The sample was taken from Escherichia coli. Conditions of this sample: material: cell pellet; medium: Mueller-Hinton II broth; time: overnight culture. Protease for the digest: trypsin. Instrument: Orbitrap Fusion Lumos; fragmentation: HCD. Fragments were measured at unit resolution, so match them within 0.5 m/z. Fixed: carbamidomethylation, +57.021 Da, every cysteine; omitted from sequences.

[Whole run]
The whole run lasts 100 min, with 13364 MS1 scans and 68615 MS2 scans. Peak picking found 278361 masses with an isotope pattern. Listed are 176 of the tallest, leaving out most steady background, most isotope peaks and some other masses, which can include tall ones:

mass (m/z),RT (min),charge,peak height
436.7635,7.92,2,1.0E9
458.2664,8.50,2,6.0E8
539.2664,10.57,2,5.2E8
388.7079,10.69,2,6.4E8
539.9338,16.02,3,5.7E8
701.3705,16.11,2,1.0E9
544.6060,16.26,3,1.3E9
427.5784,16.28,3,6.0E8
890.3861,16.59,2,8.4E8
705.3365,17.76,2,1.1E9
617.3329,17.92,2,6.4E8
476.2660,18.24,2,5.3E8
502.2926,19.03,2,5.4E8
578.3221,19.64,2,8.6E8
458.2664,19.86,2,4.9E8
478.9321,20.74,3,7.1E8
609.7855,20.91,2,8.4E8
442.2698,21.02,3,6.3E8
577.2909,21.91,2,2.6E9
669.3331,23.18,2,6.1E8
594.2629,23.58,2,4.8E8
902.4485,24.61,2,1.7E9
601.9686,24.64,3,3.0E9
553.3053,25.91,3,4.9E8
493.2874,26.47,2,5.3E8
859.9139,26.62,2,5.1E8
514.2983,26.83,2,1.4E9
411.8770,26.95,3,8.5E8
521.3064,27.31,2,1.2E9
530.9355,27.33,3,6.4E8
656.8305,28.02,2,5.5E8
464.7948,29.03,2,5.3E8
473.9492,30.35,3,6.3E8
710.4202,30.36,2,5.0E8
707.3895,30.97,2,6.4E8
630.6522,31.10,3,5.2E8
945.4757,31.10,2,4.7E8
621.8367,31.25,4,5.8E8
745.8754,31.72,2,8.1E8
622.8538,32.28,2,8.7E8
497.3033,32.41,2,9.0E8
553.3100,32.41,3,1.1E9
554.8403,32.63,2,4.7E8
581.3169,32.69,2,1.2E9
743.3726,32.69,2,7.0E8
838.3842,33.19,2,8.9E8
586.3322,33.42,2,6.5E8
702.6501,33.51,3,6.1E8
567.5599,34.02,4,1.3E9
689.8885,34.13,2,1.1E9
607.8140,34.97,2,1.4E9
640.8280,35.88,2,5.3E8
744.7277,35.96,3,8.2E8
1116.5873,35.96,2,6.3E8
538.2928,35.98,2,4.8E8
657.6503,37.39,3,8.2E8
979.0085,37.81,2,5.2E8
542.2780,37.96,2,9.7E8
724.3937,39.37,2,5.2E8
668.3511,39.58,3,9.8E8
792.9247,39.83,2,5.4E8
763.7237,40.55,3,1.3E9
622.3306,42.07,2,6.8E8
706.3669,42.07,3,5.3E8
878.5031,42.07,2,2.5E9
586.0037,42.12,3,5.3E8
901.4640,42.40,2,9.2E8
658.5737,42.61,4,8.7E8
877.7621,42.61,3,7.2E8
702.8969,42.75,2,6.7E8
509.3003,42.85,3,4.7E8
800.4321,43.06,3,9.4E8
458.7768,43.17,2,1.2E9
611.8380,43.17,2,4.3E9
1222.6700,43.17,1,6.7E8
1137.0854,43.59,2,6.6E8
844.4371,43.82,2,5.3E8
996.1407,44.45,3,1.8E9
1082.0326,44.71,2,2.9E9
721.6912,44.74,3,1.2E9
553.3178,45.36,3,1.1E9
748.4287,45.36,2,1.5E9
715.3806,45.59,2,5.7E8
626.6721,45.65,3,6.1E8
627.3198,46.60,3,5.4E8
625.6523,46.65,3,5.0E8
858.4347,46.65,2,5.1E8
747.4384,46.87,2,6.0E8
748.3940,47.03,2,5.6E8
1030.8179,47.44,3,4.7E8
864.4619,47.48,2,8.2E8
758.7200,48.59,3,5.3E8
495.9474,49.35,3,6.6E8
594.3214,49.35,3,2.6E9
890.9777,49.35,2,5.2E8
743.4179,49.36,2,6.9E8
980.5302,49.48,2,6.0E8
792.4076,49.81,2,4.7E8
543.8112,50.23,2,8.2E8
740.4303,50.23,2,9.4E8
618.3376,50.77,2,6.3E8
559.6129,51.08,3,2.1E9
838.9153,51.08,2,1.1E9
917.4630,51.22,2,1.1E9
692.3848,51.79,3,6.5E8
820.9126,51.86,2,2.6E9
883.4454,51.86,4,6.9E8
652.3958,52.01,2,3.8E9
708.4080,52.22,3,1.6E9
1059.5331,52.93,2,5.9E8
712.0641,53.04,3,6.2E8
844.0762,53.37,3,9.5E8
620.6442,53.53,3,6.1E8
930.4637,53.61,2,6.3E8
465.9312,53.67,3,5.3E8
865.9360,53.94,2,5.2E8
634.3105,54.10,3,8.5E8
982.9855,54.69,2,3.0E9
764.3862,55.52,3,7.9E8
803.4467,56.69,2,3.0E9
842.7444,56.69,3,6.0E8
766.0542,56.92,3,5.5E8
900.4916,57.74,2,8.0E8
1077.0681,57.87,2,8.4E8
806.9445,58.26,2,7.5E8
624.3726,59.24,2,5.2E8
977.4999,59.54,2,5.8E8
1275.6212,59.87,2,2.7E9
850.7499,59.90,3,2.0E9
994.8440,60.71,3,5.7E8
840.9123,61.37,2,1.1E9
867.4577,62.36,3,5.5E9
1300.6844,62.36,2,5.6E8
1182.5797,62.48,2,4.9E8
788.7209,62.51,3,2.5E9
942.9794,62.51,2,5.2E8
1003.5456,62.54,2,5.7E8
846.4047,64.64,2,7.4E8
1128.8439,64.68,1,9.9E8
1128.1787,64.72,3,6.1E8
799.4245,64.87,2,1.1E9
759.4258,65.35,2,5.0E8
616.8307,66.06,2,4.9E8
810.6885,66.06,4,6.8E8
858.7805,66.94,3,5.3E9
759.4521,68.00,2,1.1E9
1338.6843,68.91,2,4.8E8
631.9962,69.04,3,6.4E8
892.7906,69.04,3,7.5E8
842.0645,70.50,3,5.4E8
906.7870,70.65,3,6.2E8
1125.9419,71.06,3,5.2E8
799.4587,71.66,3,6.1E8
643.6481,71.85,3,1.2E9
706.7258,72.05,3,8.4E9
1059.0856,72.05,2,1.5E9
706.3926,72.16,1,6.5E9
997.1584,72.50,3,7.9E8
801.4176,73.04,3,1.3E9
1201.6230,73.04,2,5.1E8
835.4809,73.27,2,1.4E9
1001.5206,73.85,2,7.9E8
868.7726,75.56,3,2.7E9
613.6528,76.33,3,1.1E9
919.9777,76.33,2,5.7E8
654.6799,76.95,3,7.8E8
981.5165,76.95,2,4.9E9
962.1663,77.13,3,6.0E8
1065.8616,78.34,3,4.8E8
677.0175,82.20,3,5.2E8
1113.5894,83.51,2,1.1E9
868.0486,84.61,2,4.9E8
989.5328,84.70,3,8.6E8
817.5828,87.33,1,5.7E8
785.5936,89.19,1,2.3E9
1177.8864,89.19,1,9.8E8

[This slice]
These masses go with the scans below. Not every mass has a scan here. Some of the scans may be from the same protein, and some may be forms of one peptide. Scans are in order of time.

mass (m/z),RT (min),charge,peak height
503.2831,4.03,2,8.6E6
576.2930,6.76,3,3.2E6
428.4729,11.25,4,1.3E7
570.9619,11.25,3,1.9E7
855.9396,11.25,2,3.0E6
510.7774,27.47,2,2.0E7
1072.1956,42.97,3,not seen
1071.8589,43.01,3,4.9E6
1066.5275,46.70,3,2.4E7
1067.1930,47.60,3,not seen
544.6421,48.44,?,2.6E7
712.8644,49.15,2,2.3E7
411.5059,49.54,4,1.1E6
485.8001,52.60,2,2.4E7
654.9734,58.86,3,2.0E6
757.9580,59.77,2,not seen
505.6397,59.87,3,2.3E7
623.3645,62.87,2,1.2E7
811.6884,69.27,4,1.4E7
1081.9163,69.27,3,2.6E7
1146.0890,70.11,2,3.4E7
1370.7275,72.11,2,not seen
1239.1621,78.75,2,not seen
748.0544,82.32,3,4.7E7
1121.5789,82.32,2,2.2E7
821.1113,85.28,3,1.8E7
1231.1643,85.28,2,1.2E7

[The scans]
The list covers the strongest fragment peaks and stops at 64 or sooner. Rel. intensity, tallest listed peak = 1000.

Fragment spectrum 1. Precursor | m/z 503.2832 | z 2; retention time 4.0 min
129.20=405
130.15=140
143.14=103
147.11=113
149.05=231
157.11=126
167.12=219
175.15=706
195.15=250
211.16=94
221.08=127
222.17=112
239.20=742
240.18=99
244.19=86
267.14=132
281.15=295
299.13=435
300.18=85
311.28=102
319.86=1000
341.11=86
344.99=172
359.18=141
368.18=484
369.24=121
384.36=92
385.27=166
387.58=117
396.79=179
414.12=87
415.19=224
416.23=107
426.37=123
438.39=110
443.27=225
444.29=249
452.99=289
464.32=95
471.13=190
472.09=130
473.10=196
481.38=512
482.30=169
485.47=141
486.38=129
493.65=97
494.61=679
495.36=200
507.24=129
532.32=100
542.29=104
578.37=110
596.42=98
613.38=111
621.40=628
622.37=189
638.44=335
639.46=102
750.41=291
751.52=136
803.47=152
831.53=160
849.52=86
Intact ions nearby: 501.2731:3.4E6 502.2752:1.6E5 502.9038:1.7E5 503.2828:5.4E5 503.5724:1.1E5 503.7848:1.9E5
Peptide: THEPRPLR, 0.70
Source protein: Dihydropteroate synthase (sul2, F2WK63), if the peptide is right
What each peak is: 157.11 (y1-H2O) | 175.15 (y1) | 211.16 (a2) | 221.08 (b2-H2O) | 239.20 (b2) | 319.86 (y5++) | 368.18 (b3) | 369.24 (b3 isotope) | 384.36 (y6++) | 385.27 (y3) | 452.99 (y7++) | 494.61 (precursor-H2O++) | 621.40 (b5) | 622.37 (b5 isotope) | 638.44 (y5) | 639.46 (y5 isotope) | 750.41 (y6-NH3) | 751.52 (y6-NH3 isotope) | 831.53 (b7)

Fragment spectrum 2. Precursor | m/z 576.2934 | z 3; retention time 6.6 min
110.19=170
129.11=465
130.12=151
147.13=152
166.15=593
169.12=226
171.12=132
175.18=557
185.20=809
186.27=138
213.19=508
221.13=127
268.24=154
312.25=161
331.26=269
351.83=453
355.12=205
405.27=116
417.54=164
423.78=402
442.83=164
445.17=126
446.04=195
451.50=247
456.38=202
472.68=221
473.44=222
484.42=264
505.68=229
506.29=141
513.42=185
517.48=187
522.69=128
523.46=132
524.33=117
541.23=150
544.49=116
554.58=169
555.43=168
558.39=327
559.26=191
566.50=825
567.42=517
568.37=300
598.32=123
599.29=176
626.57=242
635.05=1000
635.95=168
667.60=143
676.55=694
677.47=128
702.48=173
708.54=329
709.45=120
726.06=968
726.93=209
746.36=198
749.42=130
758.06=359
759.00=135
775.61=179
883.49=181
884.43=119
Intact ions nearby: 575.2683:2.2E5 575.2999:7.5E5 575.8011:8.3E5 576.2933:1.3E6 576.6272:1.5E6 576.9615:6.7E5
Peptide: LVVM[Oxidation]HSVQDGQADRR, 0.99
Source protein: Dihydropteroate synthase (sul2, F2WK63)
What each peak is: 110.19 (immonium H) | 166.15 (y2++) | 175.18 (y1) | 185.20 (a2) | 213.19 (b2) | 312.25 (b3) | 331.26 (y2) | 351.83 (y6++) | 423.78 (y11+++) | 473.44 (y8++) | 513.42 (b9++) | 517.48 (y4) | 522.69 (y9++) | 566.50 (y10++) | 635.05 (y11++) | 702.48 (y6) | 708.54 (y12++) | 758.06 (y13++)

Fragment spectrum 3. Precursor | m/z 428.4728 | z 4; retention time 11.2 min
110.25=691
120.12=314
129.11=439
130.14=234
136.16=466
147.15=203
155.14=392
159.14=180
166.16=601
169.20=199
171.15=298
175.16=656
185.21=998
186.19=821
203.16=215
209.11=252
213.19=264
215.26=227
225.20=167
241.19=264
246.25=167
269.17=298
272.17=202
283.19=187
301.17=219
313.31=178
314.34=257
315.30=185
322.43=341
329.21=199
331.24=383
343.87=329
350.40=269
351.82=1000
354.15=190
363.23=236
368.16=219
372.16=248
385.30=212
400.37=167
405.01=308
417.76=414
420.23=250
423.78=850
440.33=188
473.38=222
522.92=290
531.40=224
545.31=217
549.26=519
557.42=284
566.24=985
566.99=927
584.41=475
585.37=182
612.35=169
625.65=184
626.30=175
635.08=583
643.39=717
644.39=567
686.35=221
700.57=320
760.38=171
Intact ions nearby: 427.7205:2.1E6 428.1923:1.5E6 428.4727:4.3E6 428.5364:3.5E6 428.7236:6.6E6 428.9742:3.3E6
Relative to scan 2, the neutral mass is about 16.00 Da lighter. The peaks in common include that scan's b2, y1, y2, y6++, y8++, y9++, y10++ and y11++. Moved by the same mass, divided by the ion's charge: scan 2's y12++ to 700.57.
Peptide: LVVMHSVQDGQADRR, 0.99
Source protein: Dihydropteroate synthase (sul2, F2WK63)
What each peak is: 110.25 (immonium H) | 175.16 (y1) | 185.21 (a2) | 213.19 (b2) | 331.24 (y2) | 351.82 (y6++) | 473.38 (y8++) | 522.92 (y9++) | 566.24 (y10++) | 635.08 (y11++) | 700.57 (y12++)

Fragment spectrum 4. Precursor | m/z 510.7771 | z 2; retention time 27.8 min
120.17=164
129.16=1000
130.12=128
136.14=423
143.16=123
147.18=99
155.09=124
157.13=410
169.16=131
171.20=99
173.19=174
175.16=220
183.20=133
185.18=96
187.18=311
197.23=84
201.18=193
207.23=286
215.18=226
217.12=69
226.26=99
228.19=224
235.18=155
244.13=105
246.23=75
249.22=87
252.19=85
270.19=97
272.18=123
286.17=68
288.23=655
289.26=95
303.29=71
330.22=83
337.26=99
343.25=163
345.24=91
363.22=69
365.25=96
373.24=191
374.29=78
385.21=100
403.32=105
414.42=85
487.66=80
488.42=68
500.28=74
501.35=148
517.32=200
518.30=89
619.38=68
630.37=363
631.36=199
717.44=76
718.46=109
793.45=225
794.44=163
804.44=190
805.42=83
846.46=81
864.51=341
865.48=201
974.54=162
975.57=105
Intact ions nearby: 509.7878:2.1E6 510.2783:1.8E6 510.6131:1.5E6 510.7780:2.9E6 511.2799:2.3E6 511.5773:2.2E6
Peptide: GVAYLNDIR, 0.99
Source protein: Dihydropteroate synthase (sul2, F2WK63)
What each peak is: 129.16 (a2) | 136.14 (immonium Y) | 157.13 (b2) | 175.16 (y1) | 228.19 (b3) | 270.19 (y2-H2O) | 288.23 (y2) | 363.22 (a4) | 373.24 (b4-H2O) | 385.21 (y3-H2O) | 403.32 (y3) | 500.28 (y4-NH3) | 517.32 (y4) | 518.30 (y4 isotope) | 630.37 (y5) | 631.36 (y5 isotope) | 793.45 (y6) | 846.46 (b8) | 864.51 (y7) | 865.48 (y7 isotope)

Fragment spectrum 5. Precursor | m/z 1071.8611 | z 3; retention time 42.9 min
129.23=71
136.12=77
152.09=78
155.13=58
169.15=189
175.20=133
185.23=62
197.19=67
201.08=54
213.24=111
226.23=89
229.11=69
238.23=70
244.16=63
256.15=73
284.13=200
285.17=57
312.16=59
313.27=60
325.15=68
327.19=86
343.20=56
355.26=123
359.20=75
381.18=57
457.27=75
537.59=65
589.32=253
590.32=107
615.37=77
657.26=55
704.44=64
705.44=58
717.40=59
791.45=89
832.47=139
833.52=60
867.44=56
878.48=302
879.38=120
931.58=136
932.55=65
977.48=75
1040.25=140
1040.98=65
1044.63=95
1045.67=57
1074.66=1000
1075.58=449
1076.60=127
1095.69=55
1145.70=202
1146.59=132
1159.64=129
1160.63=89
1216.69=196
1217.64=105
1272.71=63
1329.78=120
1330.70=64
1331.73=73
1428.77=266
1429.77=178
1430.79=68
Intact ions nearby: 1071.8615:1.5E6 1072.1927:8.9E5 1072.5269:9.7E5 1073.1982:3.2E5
Peptide: KLM[Oxidation]AEGADVIDLGPASSNPDAAPVSSDTEIAR, 0.99
Source protein: Dihydropteroate synthase (sul2, F2WK63)
What each peak is: 175.20 (y1) | 229.11 (y2-NH3) | 589.32 (y5 or b5) | 704.44 (y6) | 717.40 (b7) | 791.45 (y7) | 832.47 (b8) | 833.52 (b8 isotope) | 878.48 (y8) | 879.38 (y8 isotope) | 931.58 (b9) | 932.55 (b9 isotope) | 977.48 (y9) | 1044.63 (b10) | 1045.67 (b10 isotope) | 1074.66 (y10) | 1075.58 (y10 isotope) | 1145.70 (y11) | 1146.59 (y11 isotope) | 1159.64 (b11) | 1160.63 (b11 isotope) | 1216.69 (y12) | 1217.64 (y12 isotope) | 1272.71 (b12) | 1329.78 (b13) | 1330.70 (b13 isotope) | 1331.73 (y13) | 1428.77 (y14) | 1429.77 (y14 isotope)

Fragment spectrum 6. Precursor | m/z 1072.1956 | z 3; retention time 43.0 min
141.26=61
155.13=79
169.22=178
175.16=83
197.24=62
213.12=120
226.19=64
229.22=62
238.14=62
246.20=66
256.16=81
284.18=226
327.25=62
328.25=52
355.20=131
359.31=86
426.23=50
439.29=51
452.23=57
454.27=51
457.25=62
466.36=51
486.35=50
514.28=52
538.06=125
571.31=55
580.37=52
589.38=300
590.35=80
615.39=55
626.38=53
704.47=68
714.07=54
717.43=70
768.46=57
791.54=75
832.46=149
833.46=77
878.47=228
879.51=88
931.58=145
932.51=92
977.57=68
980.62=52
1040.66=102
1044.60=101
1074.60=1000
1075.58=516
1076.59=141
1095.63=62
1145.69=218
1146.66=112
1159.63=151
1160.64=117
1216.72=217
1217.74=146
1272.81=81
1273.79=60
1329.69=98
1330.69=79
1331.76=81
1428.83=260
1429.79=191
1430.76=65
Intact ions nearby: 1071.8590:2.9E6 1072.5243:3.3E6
Peptide: KLM[Oxidation]AEGADVIDLGPASSNPDAAPVSSDTEIAR as its M+1 isotope, 0.95
Source protein: Dihydropteroate synthase (sul2, F2WK63)
What each peak is: 175.16 (y1) | 229.22 (y2-NH3) | 246.20 (y2) | 359.31 (y3) | 466.36 (b9++) | 538.06 (y10++) | 580.37 (b11++) | 589.38 (y5 or b5) | 704.47 (y6) | 714.07 (b14++) | 717.43 (b7) | 791.54 (y7) | 832.46 (b8) | 833.46 (b8 isotope) | 878.47 (y8) | 879.51 (y8 isotope) | 931.58 (b9) | 932.51 (b9 isotope) | 977.57 (y9) | 1044.60 (b10) | 1074.60 (y10) | 1075.58 (y10 isotope) | 1145.69 (y11) | 1146.66 (y11 isotope) | 1159.63 (b11) | 1160.64 (b11 isotope) | 1216.72 (y12) | 1217.74 (y12 isotope) | 1272.81 (b12) | 1273.79 (b12 isotope) | 1329.69 (b13) | 1330.69 (b13 isotope) | 1331.76 (y13) | 1428.83 (y14) | 1429.79 (y14 isotope)

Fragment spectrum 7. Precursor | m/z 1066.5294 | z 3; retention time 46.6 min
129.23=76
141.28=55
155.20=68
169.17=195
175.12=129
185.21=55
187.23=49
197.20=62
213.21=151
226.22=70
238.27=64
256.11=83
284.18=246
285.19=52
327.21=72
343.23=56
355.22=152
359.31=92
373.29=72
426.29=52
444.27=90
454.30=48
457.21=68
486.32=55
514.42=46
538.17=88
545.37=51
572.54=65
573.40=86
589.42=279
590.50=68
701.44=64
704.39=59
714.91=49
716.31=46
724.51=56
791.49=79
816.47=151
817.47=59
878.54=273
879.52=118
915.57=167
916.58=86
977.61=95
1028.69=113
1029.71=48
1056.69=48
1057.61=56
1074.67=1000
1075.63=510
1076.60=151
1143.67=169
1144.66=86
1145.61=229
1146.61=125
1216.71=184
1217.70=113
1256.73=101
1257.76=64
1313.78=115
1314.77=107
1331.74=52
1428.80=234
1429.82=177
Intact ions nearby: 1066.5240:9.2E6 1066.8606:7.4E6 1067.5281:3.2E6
Compared with scan 5, this peptide measures about 16.00 Da lighter. Recurring here: that scan's y7, y8, y9, y10, y11, y12, y13 and y14. Moved by the same mass: that scan's b7 to 701.44, b8 to 816.47, b9 to 915.57, b11 to 1143.67, b12 to 1256.73.
Peptide: KLMAEGADVIDLGPASSNPDAAPVSSDTEIAR, 0.99
Source protein: Dihydropteroate synthase (sul2, F2WK63)
What each peak is: 175.12 (y1) | 187.23 (b3++) | 355.22 (b3-H2O) | 359.31 (y3) | 373.29 (b3) | 426.29 (b4-H2O) | 444.27 (b4) | 545.37 (a5) | 573.40 (b5) | 589.42 (y5) | 590.50 (y5 isotope) | 701.44 (b7) | 704.39 (y6) | 714.91 (y14++) | 791.49 (y7) | 816.47 (b8) | 817.47 (b8 isotope) | 878.54 (y8) | 879.52 (y8 isotope) | 915.57 (b9) | 916.58 (b9 isotope) | 977.61 (y9) | 1056.69 (y10-H2O) | 1057.61 (y10-NH3) | 1074.67 (y10) | 1075.63 (y10 isotope) | 1143.67 (b11) | 1144.66 (b11 isotope) | 1145.61 (y11) | 1146.61 (y11 isotope) | 1216.71 (y12) | 1217.70 (y12 isotope) | 1256.73 (b12) | 1257.76 (b12 isotope) | 1313.78 (b13) | 1314.77 (b13 isotope) | 1331.74 (y13) | 1428.80 (y14) | 1429.82 (y14 isotope)

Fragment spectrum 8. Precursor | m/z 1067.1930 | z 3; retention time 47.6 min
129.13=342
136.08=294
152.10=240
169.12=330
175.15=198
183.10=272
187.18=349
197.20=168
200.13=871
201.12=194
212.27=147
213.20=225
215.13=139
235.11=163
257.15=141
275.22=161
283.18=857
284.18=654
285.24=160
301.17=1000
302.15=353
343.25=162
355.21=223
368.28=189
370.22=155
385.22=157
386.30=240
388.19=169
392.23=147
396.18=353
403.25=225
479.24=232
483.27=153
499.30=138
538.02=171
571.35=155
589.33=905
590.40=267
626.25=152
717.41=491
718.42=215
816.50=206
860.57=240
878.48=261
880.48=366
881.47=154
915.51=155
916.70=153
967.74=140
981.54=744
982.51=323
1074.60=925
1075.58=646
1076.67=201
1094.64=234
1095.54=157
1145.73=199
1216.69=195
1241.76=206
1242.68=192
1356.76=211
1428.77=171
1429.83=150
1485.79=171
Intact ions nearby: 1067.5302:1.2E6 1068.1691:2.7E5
Peptide: KLMAEGADVIDLGPASSNPDAAPVSSDTEIAR as its M+2 isotope, 0.75; or KLMAEGADVIDLGPASSN[Deamidated]PDAAPVSSDTEIAR as its M+1 isotope, 0.15
A deamidated peptide is hard to tell from a heavier isotope of the unmodified one.
Source protein: Dihydropteroate synthase (sul2, F2WK63)
What each peak is (best match): 175.15 (y1) | 187.18 (b3++) | 355.21 (b3-H2O) | 396.18 (y7++) | 538.02 (y10++) | 571.35 (y5-H2O) | 589.33 (y5) | 590.40 (y5 isotope) | 816.50 (b8) | 878.48 (y8) | 915.51 (b9) | 1074.60 (y10) | 1075.58 (y10 isotope) | 1145.73 (y11) | 1216.69 (y12) | 1428.77 (y14) | 1429.83 (y14 isotope)

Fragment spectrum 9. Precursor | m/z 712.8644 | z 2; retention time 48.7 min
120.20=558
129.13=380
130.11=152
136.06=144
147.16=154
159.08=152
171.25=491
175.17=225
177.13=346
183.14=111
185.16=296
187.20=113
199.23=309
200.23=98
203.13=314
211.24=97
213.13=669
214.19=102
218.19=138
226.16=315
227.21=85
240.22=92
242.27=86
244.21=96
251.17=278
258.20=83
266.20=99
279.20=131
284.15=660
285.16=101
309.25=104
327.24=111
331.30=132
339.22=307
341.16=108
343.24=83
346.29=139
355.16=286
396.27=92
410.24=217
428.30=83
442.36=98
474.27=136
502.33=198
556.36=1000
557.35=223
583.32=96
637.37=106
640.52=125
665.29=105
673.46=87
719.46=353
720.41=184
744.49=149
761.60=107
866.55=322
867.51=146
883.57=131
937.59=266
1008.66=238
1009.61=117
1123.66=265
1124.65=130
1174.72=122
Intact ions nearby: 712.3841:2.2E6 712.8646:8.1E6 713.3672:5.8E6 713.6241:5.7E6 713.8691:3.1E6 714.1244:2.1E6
Peptide: GFPDAAFYPQLAK, 0.99
Source protein: Dihydropteroate synthase (sul2, F2WK63)
What each peak is: 120.20 (immonium F) | 129.13 (y1-H2O) | 136.06 (immonium Y) | 147.16 (y1) | 177.13 (a2) | 187.20 (b2-H2O) | 218.19 (y2) | 284.15 (b3-H2O) | 331.30 (y3) | 442.36 (y4-NH3) | 556.36 (y5) | 557.35 (y5 isotope) | 719.46 (y6) | 720.41 (y6 isotope) | 866.55 (y7) | 867.51 (y7 isotope) | 937.59 (y8) | 1008.66 (y9) | 1009.61 (y9 isotope) | 1123.66 (y10) | 1124.65 (y10 isotope)

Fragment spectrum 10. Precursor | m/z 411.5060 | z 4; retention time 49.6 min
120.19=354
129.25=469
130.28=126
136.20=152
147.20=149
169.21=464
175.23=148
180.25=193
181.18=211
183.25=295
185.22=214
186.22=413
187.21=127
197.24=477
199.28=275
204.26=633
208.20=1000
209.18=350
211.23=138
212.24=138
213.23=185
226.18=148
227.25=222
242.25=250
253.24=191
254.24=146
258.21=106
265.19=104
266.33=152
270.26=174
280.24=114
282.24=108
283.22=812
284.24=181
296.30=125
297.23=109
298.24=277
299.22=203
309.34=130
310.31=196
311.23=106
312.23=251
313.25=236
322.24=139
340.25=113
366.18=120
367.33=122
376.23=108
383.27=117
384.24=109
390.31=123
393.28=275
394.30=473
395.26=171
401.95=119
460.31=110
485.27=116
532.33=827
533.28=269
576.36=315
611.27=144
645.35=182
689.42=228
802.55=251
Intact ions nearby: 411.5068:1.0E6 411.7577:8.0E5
Peptide: LRFDLPVLLSVSRK, 0.99
Source protein: Dihydropteroate synthase (sul2, F2WK63)
What each peak is: 120.19 (immonium F) | 129.25 (y1-H2O) | 147.20 (y1) | 242.25 (a2) | 270.26 (b2) | 390.31 (y3) | 401.95 (y7++) | 532.33 (b4) | 533.28 (b4 isotope) | 576.36 (y5) | 645.35 (b5) | 689.42 (y6) | 802.55 (y7)

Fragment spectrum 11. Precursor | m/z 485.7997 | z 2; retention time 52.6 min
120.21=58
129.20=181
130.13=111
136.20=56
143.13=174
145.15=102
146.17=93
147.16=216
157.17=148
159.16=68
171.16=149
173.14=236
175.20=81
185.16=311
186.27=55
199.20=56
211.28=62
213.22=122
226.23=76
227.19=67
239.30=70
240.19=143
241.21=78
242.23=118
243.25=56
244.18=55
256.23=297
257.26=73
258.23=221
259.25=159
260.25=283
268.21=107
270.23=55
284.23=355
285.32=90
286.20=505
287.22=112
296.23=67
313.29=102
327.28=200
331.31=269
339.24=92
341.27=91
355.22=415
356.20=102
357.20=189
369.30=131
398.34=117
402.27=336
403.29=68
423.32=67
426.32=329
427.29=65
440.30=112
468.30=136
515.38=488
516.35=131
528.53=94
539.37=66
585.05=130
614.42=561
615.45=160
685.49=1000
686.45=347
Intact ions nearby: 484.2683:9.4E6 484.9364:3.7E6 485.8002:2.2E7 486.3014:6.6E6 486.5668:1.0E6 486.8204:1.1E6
Peptide: DGLAVLAALK, 0.99
Source protein: Dihydropteroate synthase (sul2, F2WK63)
What each peak is: 129.20 (y1-H2O) | 145.15 (a2) | 147.16 (y1) | 173.14 (b2) | 242.23 (y2-H2O) | 258.23 (a3 or y5++) | 260.25 (y2) | 268.21 (b3-H2O) | 286.20 (b3) | 313.29 (y3-H2O) | 331.31 (y3) | 339.24 (b4-H2O) | 357.20 (b4) | 402.27 (y4) | 403.29 (y4 isotope) | 515.38 (y5) | 516.35 (y5 isotope) | 614.42 (y6) | 615.45 (y6 isotope) | 685.49 (y7) | 686.45 (y7 isotope)

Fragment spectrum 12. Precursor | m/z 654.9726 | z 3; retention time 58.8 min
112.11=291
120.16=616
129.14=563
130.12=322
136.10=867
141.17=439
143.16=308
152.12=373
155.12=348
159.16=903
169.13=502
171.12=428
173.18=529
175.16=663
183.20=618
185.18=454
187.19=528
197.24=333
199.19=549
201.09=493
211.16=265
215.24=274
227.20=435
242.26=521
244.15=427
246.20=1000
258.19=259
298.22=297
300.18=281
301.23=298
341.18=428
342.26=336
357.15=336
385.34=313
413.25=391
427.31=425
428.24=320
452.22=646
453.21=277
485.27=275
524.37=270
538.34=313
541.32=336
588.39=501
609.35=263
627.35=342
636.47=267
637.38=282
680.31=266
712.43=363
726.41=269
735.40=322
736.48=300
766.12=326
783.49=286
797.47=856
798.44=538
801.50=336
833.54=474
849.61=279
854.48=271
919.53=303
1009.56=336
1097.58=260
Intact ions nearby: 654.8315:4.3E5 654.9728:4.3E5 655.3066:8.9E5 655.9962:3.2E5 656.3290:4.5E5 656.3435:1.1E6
Peptide: EAPAGDIM[Oxidation]DHIAAFFDAR, 0.99
Source protein: Dihydropteroate synthase (sul2, F2WK63)
What each peak is: 120.16 (immonium F) | 173.18 (a2) | 175.16 (y1) | 201.09 (b2) | 246.20 (y2) | 298.22 (b3) | 524.37 (y9++) | 541.32 (b6) | 636.47 (b7-H2O) | 637.38 (y5-H2O) | 726.41 (y6) | 783.49 (b8-H2O) | 797.47 (y7) | 798.44 (y7 isotope) | 801.50 (b8) | 833.54 (y15++)

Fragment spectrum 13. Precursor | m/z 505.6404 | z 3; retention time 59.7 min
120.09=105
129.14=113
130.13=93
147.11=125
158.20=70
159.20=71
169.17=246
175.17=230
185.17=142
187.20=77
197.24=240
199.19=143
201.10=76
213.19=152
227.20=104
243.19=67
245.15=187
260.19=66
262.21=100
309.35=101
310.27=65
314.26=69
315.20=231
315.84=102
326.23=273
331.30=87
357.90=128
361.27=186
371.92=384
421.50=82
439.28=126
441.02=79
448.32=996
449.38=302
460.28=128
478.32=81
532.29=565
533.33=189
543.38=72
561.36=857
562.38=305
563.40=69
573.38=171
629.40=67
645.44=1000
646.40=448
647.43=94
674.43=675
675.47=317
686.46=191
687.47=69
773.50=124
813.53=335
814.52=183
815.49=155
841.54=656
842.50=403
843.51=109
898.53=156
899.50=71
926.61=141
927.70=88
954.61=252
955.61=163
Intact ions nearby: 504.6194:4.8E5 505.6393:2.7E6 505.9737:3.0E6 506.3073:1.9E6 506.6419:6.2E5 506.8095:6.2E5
Against scan 10, the neutral mass is about 128.10 Da lighter. Recurring here: that scan's b4 and b5. Moved by the same mass: scan 10's y3 to 262.21 (y2 here), y5 to 448.32 (y4 here), y6 to 561.36 (y5 here), y7 to 674.43 (y6 here).
Peptide: LRFDLPVLLSVSR, 0.99
Source protein: Dihydropteroate synthase (sul2, F2WK63)
What each peak is: 120.09 (immonium F) | 158.20 (y1-NH3) | 175.17 (y1) | 245.15 (y2-NH3) | 262.21 (y2) | 361.27 (y3) | 371.92 (b6++) | 421.50 (b7++) | 448.32 (y4) | 449.38 (y4 isotope) | 532.29 (b4) | 533.33 (b4 isotope) | 543.38 (y5-H2O) | 561.36 (y5) | 562.38 (y5 isotope) | 645.44 (b5) | 646.40 (b5 isotope) | 674.43 (y6) | 675.47 (y6 isotope) | 773.50 (y7) | 841.54 (b7) | 842.50 (b7 isotope) | 954.61 (b8) | 955.61 (b8 isotope)

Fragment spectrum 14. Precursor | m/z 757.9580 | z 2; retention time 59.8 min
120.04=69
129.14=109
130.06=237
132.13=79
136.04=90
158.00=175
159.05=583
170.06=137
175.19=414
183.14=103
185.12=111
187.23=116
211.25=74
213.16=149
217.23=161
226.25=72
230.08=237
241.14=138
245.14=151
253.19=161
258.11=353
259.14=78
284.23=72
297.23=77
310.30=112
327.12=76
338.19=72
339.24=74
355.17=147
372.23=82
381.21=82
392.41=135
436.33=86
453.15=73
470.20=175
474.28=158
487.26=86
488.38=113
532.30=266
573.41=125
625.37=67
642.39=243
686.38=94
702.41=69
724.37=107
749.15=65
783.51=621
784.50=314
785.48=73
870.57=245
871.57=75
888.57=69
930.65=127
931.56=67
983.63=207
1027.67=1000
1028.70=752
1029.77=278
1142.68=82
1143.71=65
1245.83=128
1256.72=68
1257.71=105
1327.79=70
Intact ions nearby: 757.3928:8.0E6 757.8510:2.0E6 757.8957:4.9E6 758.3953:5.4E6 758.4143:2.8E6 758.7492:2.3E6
Peptide: LRFDLPVLLSVSR, 0.90
Source protein: Dihydropteroate synthase (sul2, F2WK63)
What each peak is: 120.04 (immonium F) | 175.19 (y1) | 245.14 (y2-NH3) | 253.19 (b2-NH3) | 532.30 (b4) | 724.37 (b6-H2O) | 749.15 (precursor-H2O++) | 870.57 (y8) | 871.57 (y8 isotope) | 983.63 (y9) | 1245.83 (y11)

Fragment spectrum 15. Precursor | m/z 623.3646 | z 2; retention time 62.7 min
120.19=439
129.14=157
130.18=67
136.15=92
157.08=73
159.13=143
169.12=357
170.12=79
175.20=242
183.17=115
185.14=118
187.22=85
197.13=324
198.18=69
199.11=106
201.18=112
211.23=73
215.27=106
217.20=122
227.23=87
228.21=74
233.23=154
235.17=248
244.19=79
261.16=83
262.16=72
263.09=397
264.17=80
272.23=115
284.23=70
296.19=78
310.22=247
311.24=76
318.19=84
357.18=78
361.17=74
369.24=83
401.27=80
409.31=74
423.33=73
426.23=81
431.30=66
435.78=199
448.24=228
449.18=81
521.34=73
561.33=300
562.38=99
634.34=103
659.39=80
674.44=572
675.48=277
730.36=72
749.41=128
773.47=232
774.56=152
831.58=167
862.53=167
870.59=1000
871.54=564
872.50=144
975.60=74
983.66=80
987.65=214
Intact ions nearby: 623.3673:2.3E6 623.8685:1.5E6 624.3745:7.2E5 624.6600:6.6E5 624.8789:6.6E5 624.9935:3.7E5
Relative to scan 13, the neutral mass is about 269.18 Da lighter. Recurring here: that scan's y1, y2, y3, y4, y5, y6 and y7. Moved by the same mass: scan 13's b4 to 263.09 (b2 here).
Peptide: FDLPVLLSVSR, 0.99
Source protein: Dihydropteroate synthase (sul2, F2WK63)
What each peak is: 157.08 (y1-H2O) | 175.20 (y1) | 235.17 (a2) | 244.19 (y2-H2O) | 262.16 (y2) | 263.09 (b2) | 361.17 (y3) | 431.30 (y4-NH3) | 435.78 (y8++) | 448.24 (y4) | 449.18 (y4 isotope) | 561.33 (y5) | 562.38 (y5 isotope) | 674.44 (y6) | 675.48 (y6 isotope) | 773.47 (y7) | 870.59 (y8) | 871.54 (y8 isotope) | 983.66 (y9)

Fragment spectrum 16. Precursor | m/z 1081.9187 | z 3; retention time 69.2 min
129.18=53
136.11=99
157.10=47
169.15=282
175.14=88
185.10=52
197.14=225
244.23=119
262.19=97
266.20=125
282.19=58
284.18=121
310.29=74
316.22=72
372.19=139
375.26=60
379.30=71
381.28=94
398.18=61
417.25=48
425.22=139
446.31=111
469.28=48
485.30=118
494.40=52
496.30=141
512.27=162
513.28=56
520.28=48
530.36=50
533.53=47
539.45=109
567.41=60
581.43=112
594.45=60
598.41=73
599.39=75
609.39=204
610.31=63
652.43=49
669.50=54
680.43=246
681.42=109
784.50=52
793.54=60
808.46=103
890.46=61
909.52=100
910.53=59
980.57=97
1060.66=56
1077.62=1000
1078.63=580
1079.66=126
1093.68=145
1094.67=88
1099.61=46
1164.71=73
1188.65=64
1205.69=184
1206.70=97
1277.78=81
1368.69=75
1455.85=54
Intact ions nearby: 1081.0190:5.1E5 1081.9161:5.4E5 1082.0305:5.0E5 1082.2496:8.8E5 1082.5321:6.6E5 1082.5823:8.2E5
Peptide: IAPVLDALKADGIPVSLDSYQPATQAYALSR, 0.99
Source protein: Dihydropteroate synthase (sul2, F2WK63)
What each peak is: 136.11 (immonium Y) | 175.14 (y1) | 185.10 (b2) | 244.23 (y2-H2O) | 262.19 (y2) | 282.19 (b3) | 375.26 (y3) | 381.28 (b4) | 446.31 (y4) | 494.40 (b5) | 539.45 (y10++) | 581.43 (a6) | 609.39 (y5 or b6) | 652.43 (a7) | 680.43 (y6 or b7) | 793.54 (b8) | 808.46 (y7) | 909.52 (y8) | 910.53 (y8 isotope) | 980.57 (y9) | 1077.62 (y10) | 1078.63 (y10 isotope) | 1164.71 (b12) | 1188.65 (y11-NH3) | 1205.69 (y11) | 1206.70 (y11 isotope) | 1277.78 (b13) | 1368.69 (y12)

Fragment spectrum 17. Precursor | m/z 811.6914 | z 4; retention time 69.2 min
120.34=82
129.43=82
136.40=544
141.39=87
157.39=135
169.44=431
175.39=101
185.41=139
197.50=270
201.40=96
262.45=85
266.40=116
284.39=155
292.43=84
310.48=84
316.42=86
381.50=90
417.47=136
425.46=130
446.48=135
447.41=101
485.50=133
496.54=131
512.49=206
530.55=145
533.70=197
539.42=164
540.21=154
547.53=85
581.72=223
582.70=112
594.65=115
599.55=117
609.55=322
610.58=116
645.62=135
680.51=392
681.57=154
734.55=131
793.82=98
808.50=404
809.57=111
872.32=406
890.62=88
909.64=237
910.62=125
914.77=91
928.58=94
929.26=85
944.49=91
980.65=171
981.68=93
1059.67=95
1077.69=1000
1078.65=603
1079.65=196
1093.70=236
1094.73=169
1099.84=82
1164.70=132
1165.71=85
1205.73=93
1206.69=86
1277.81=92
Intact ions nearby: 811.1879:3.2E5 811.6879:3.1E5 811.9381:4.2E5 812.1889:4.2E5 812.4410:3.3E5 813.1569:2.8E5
Same neutral mass as scan 16, at another charge and at about the same time. Shared peaks include scan 16's y1, y4, y7, y8, y9, y10, y10++ and y11.
Peptide: IAPVLDALKADGIPVSLDSYQPATQAYALSR, 0.99
Source protein: Dihydropteroate synthase (sul2, F2WK63)
What each peak is: 136.40 (immonium Y) | 175.39 (y1) | 381.50 (b4) | 446.48 (y4) | 539.42 (y10++) | 609.55 (y5 or b6) | 680.51 (y6 or b7) | 808.50 (y7) | 809.57 (y7 isotope) | 909.64 (y8) | 910.62 (y8 isotope) | 980.65 (y9) | 981.68 (y9 isotope) | 1059.67 (y10-H2O) | 1077.69 (y10) | 1078.65 (y10 isotope) | 1164.70 (b12) | 1165.71 (b12 isotope) | 1205.73 (y11) | 1206.69 (y11 isotope) | 1277.81 (b13)

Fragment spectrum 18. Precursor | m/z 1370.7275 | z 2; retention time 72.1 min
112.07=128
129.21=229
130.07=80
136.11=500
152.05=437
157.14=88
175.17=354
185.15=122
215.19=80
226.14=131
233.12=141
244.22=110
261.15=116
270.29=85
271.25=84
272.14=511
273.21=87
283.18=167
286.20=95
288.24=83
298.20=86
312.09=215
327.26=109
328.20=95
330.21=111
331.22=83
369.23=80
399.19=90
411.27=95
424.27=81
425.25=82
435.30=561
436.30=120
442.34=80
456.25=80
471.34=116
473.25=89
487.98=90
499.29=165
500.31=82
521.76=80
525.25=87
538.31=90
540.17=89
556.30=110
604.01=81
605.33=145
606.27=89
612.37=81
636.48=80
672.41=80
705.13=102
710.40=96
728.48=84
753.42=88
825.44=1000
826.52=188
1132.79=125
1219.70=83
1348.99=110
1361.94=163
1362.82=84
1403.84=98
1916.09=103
Peptide: ALTGRGPGDVGAATLAAELAAAAGGADFIR, 0.90
Source protein: Dihydropteroate synthase (sul2, F2WK63)
What each peak is: 157.14 (a2 or y1-H2O) | 175.17 (y1) | 185.15 (b2) | 270.29 (y2-H2O) | 286.20 (b3) | 288.24 (y2) | 435.30 (y3) | 436.30 (y3 isotope) | 471.34 (a5) | 499.29 (b5) | 538.31 (b6-H2O) | 556.30 (b6) | 636.48 (b7-NH3) | 705.13 (b16++) | 710.40 (b8) | 825.44 (b9) | 826.52 (b9 isotope) | 1132.79 (y12) | 1361.94 (precursor-H2O++) | 1403.84 (y15) | 1916.09 (y21)

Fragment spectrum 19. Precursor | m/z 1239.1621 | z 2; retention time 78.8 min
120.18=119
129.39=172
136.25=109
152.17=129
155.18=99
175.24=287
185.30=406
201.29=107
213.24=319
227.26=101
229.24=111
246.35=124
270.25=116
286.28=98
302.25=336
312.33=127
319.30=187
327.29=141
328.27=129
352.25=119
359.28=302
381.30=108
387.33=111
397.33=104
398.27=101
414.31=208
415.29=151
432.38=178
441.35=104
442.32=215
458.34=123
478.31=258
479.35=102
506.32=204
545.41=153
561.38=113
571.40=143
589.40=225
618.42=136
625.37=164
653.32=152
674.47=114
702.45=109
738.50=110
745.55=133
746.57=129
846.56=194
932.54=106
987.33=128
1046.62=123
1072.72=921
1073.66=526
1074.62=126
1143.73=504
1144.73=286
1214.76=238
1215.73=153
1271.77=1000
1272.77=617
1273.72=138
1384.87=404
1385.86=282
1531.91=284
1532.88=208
Peptide: LVLDPGM[Oxidation]GFFLGAAPETSLSVLAR, 0.99
Source protein: Dihydropteroate synthase (sul2, F2WK63)
What each peak is: 120.18 (immonium F) | 175.24 (y1) | 185.30 (a2) | 213.24 (b2) | 229.24 (y2-NH3) | 246.35 (y2) | 359.28 (y3) | 441.35 (b4) | 458.34 (y4) | 545.41 (y5) | 745.55 (y7) | 846.56 (y8) | 1072.72 (y10) | 1073.66 (y10 isotope) | 1143.73 (y11) | 1144.73 (y11 isotope) | 1214.76 (y12) | 1215.73 (y12 isotope) | 1271.77 (y13) | 1272.77 (y13 isotope) | 1384.87 (y14) | 1385.86 (y14 isotope) | 1531.91 (y15) | 1532.88 (y15 isotope)

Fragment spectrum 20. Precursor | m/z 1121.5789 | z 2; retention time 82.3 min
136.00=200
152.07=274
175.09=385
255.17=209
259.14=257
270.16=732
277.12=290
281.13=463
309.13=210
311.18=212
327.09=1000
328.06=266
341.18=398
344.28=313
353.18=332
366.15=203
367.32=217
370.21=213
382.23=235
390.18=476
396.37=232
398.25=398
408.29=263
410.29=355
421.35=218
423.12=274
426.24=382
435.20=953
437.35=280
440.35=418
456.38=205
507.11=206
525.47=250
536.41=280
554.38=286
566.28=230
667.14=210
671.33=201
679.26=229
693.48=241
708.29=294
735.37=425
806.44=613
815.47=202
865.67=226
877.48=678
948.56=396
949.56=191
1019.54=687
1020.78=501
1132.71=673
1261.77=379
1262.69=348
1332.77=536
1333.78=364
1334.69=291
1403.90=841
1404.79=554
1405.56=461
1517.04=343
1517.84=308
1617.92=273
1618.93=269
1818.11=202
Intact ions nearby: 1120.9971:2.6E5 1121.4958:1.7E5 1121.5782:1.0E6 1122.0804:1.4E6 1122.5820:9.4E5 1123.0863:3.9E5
Relative to scan 18, this peptide measures about 498.30 Da lighter. Shared peaks include scan 18's y1, y3, y12 and y15. Moved by the same mass: scan 18's b9 to 327.09 (b4 here).
Peptide: GPGDVGAATLAAELAAAAGGADFIR, 0.99
Source protein: Dihydropteroate synthase (sul2, F2WK63)
What each peak is: 175.09 (y1) | 270.16 (y2-H2O) | 309.13 (b4-H2O) | 327.09 (b4) | 398.25 (a5) | 408.29 (b5-H2O) | 426.24 (b5) | 435.20 (y3) | 536.41 (b7-H2O) | 554.38 (b7) | 667.14 (y14++) | 693.48 (y15-H2O++) | 708.29 (b9-H2O) | 735.37 (y7) | 806.44 (y8) | 877.48 (y9) | 948.56 (y10) | 949.56 (y10 isotope) | 1019.54 (y11) | 1132.71 (y12) | 1261.77 (y13) | 1262.69 (y13 isotope) | 1332.77 (y14) | 1333.78 (y14 isotope) | 1403.90 (y15) | 1404.79 (y15 isotope) | 1517.04 (y16) | 1617.92 (y17) | 1618.93 (y17 isotope)

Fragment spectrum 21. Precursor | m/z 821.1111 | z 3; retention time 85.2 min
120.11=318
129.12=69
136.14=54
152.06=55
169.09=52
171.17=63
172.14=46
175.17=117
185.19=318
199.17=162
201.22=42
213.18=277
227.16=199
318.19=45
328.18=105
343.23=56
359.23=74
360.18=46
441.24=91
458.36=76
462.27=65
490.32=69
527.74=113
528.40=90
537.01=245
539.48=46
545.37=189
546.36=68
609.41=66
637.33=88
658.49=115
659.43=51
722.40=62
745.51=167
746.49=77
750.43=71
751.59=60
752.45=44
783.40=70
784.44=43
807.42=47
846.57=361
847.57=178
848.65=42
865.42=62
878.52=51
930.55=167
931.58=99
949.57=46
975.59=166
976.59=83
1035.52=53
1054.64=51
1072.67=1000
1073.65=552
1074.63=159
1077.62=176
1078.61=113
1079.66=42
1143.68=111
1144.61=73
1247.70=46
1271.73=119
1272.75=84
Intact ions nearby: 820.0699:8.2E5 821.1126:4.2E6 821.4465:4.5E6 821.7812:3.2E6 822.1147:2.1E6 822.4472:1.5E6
Compared with scan 19, this peptide measures about 16.00 Da lighter. The peaks in common include scan 19's y3, y4, y5, y7, y8, y10, y11 and y13.
Peptide: LVLDPGMGFFLGAAPETSLSVLAR, 0.99
Source protein: Dihydropteroate synthase (sul2, F2WK63)
What each peak is: 120.11 (immonium F) | 175.17 (y1) | 185.19 (a2) | 213.18 (b2) | 359.23 (y3) | 441.24 (b4) | 458.36 (y4) | 528.40 (y5-NH3) | 537.01 (y10++) | 545.37 (y5) | 546.36 (y5 isotope) | 658.49 (y6) | 659.43 (y6 isotope) | 745.51 (y7) | 746.49 (y7 isotope) | 783.40 (b8) | 784.44 (b8 isotope) | 846.57 (y8) | 847.57 (y8 isotope) | 930.55 (b9) | 931.58 (b9 isotope) | 975.59 (y9) | 976.59 (y9 isotope) | 1054.64 (y10-H2O) | 1072.67 (y10) | 1073.65 (y10 isotope) | 1077.62 (b10) | 1078.61 (b10 isotope) | 1143.68 (y11) | 1144.61 (y11 isotope) | 1247.70 (b12) | 1271.73 (y13) | 1272.75 (y13 isotope)

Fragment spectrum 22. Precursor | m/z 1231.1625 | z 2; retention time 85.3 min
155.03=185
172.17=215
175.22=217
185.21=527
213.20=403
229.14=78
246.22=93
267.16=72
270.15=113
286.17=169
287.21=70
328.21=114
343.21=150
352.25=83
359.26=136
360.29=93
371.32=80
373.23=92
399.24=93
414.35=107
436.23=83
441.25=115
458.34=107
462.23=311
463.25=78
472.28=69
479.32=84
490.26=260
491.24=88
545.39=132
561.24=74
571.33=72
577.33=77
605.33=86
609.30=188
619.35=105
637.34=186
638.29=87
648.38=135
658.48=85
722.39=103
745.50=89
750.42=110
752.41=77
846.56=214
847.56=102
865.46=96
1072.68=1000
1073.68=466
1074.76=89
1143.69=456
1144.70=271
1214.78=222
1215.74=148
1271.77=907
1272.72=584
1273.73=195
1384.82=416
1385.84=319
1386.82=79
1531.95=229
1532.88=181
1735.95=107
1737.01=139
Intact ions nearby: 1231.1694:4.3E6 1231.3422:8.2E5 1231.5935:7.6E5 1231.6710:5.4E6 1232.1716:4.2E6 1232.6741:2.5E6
The same neutral mass as scan 21, in a different charge state and at about the same time. Recurring here: scan 21's y4, y5, y6, y7, y8, y10, y11 and y13.
Peptide: LVLDPGMGFFLGAAPETSLSVLAR, 0.99
Source protein: Dihydropteroate synthase (sul2, F2WK63)
What each peak is: 175.22 (y1) | 185.21 (a2) | 213.20 (b2) | 229.14 (y2-NH3) | 246.22 (y2) | 359.26 (y3) | 441.25 (b4) | 458.34 (y4) | 545.39 (y5) | 577.33 (b6-H2O) | 658.48 (y6) | 745.50 (y7) | 846.56 (y8) | 847.56 (y8 isotope) | 1072.68 (y10) | 1073.68 (y10 isotope) | 1143.69 (y11) | 1144.70 (y11 isotope) | 1214.78 (y12) | 1215.74 (y12 isotope) | 1271.77 (y13) | 1272.72 (y13 isotope) | 1384.82 (y14) | 1385.84 (y14 isotope) | 1531.95 (y15) | 1532.88 (y15 isotope) | 1735.95 (y17) | 1737.01 (y17 isotope)

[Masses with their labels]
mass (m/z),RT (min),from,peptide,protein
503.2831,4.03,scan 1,THEPRPLR (uncertain),"sul2, if the peptide is right"
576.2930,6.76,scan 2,LVVM[Oxidation]HSVQDGQADRR,sul2
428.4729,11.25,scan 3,LVVMHSVQDGQADRR,sul2
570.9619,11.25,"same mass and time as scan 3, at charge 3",LVVMHSVQDGQADRR,sul2
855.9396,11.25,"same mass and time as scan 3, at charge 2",LVVMHSVQDGQADRR,sul2
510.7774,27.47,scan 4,GVAYLNDIR,sul2
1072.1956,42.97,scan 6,KLM[Oxidation]AEGADVIDLGPASSNPDAAPVSSDTEIAR as its M+1 isotope,sul2
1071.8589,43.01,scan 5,KLM[Oxidation]AEGADVIDLGPASSNPDAAPVSSDTEIAR,sul2
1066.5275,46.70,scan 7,KLMAEGADVIDLGPASSNPDAAPVSSDTEIAR,sul2
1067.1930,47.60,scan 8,KLMAEGADVIDLGPASSNPDAAPVSSDTEIAR as its M+2 isotope (uncertain),sul2
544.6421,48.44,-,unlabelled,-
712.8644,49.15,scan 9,GFPDAAFYPQLAK,sul2
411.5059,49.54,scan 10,LRFDLPVLLSVSRK,sul2
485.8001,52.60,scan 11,DGLAVLAALK,sul2
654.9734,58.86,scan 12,EAPAGDIM[Oxidation]DHIAAFFDAR,sul2
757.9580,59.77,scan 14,LRFDLPVLLSVSR,sul2
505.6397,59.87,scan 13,LRFDLPVLLSVSR,sul2
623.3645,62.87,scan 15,FDLPVLLSVSR,sul2
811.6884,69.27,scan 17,IAPVLDALKADGIPVSLDSYQPATQAYALSR,sul2
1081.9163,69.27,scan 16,IAPVLDALKADGIPVSLDSYQPATQAYALSR,sul2
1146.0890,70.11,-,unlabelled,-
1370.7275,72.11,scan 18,ALTGRGPGDVGAATLAAELAAAAGGADFIR,sul2
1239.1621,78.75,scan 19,LVLDPGM[Oxidation]GFFLGAAPETSLSVLAR,sul2
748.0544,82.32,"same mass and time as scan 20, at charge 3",GPGDVGAATLAAELAAAAGGADFIR,sul2
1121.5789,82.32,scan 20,GPGDVGAATLAAELAAAAGGADFIR,sul2
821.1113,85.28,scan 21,LVLDPGMGFFLGAAPETSLSVLAR,sul2
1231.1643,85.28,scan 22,LVLDPGMGFFLGAAPETSLSVLAR,sul2

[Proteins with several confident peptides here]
- Scans 2, 3, 4, 5, 6, 7, 8, 9, 10, 11, 12, 13, 14, 15, 16, 17, 18, 19, 20, 21 and 22: 13 peptides of Dihydropteroate synthase (sul2, F2WK63). These scans cover residues 36-120, 125-157, 171-194, 200-213, 218-247 and 256-265 of its 271 residues. Scan 1 may belong here too.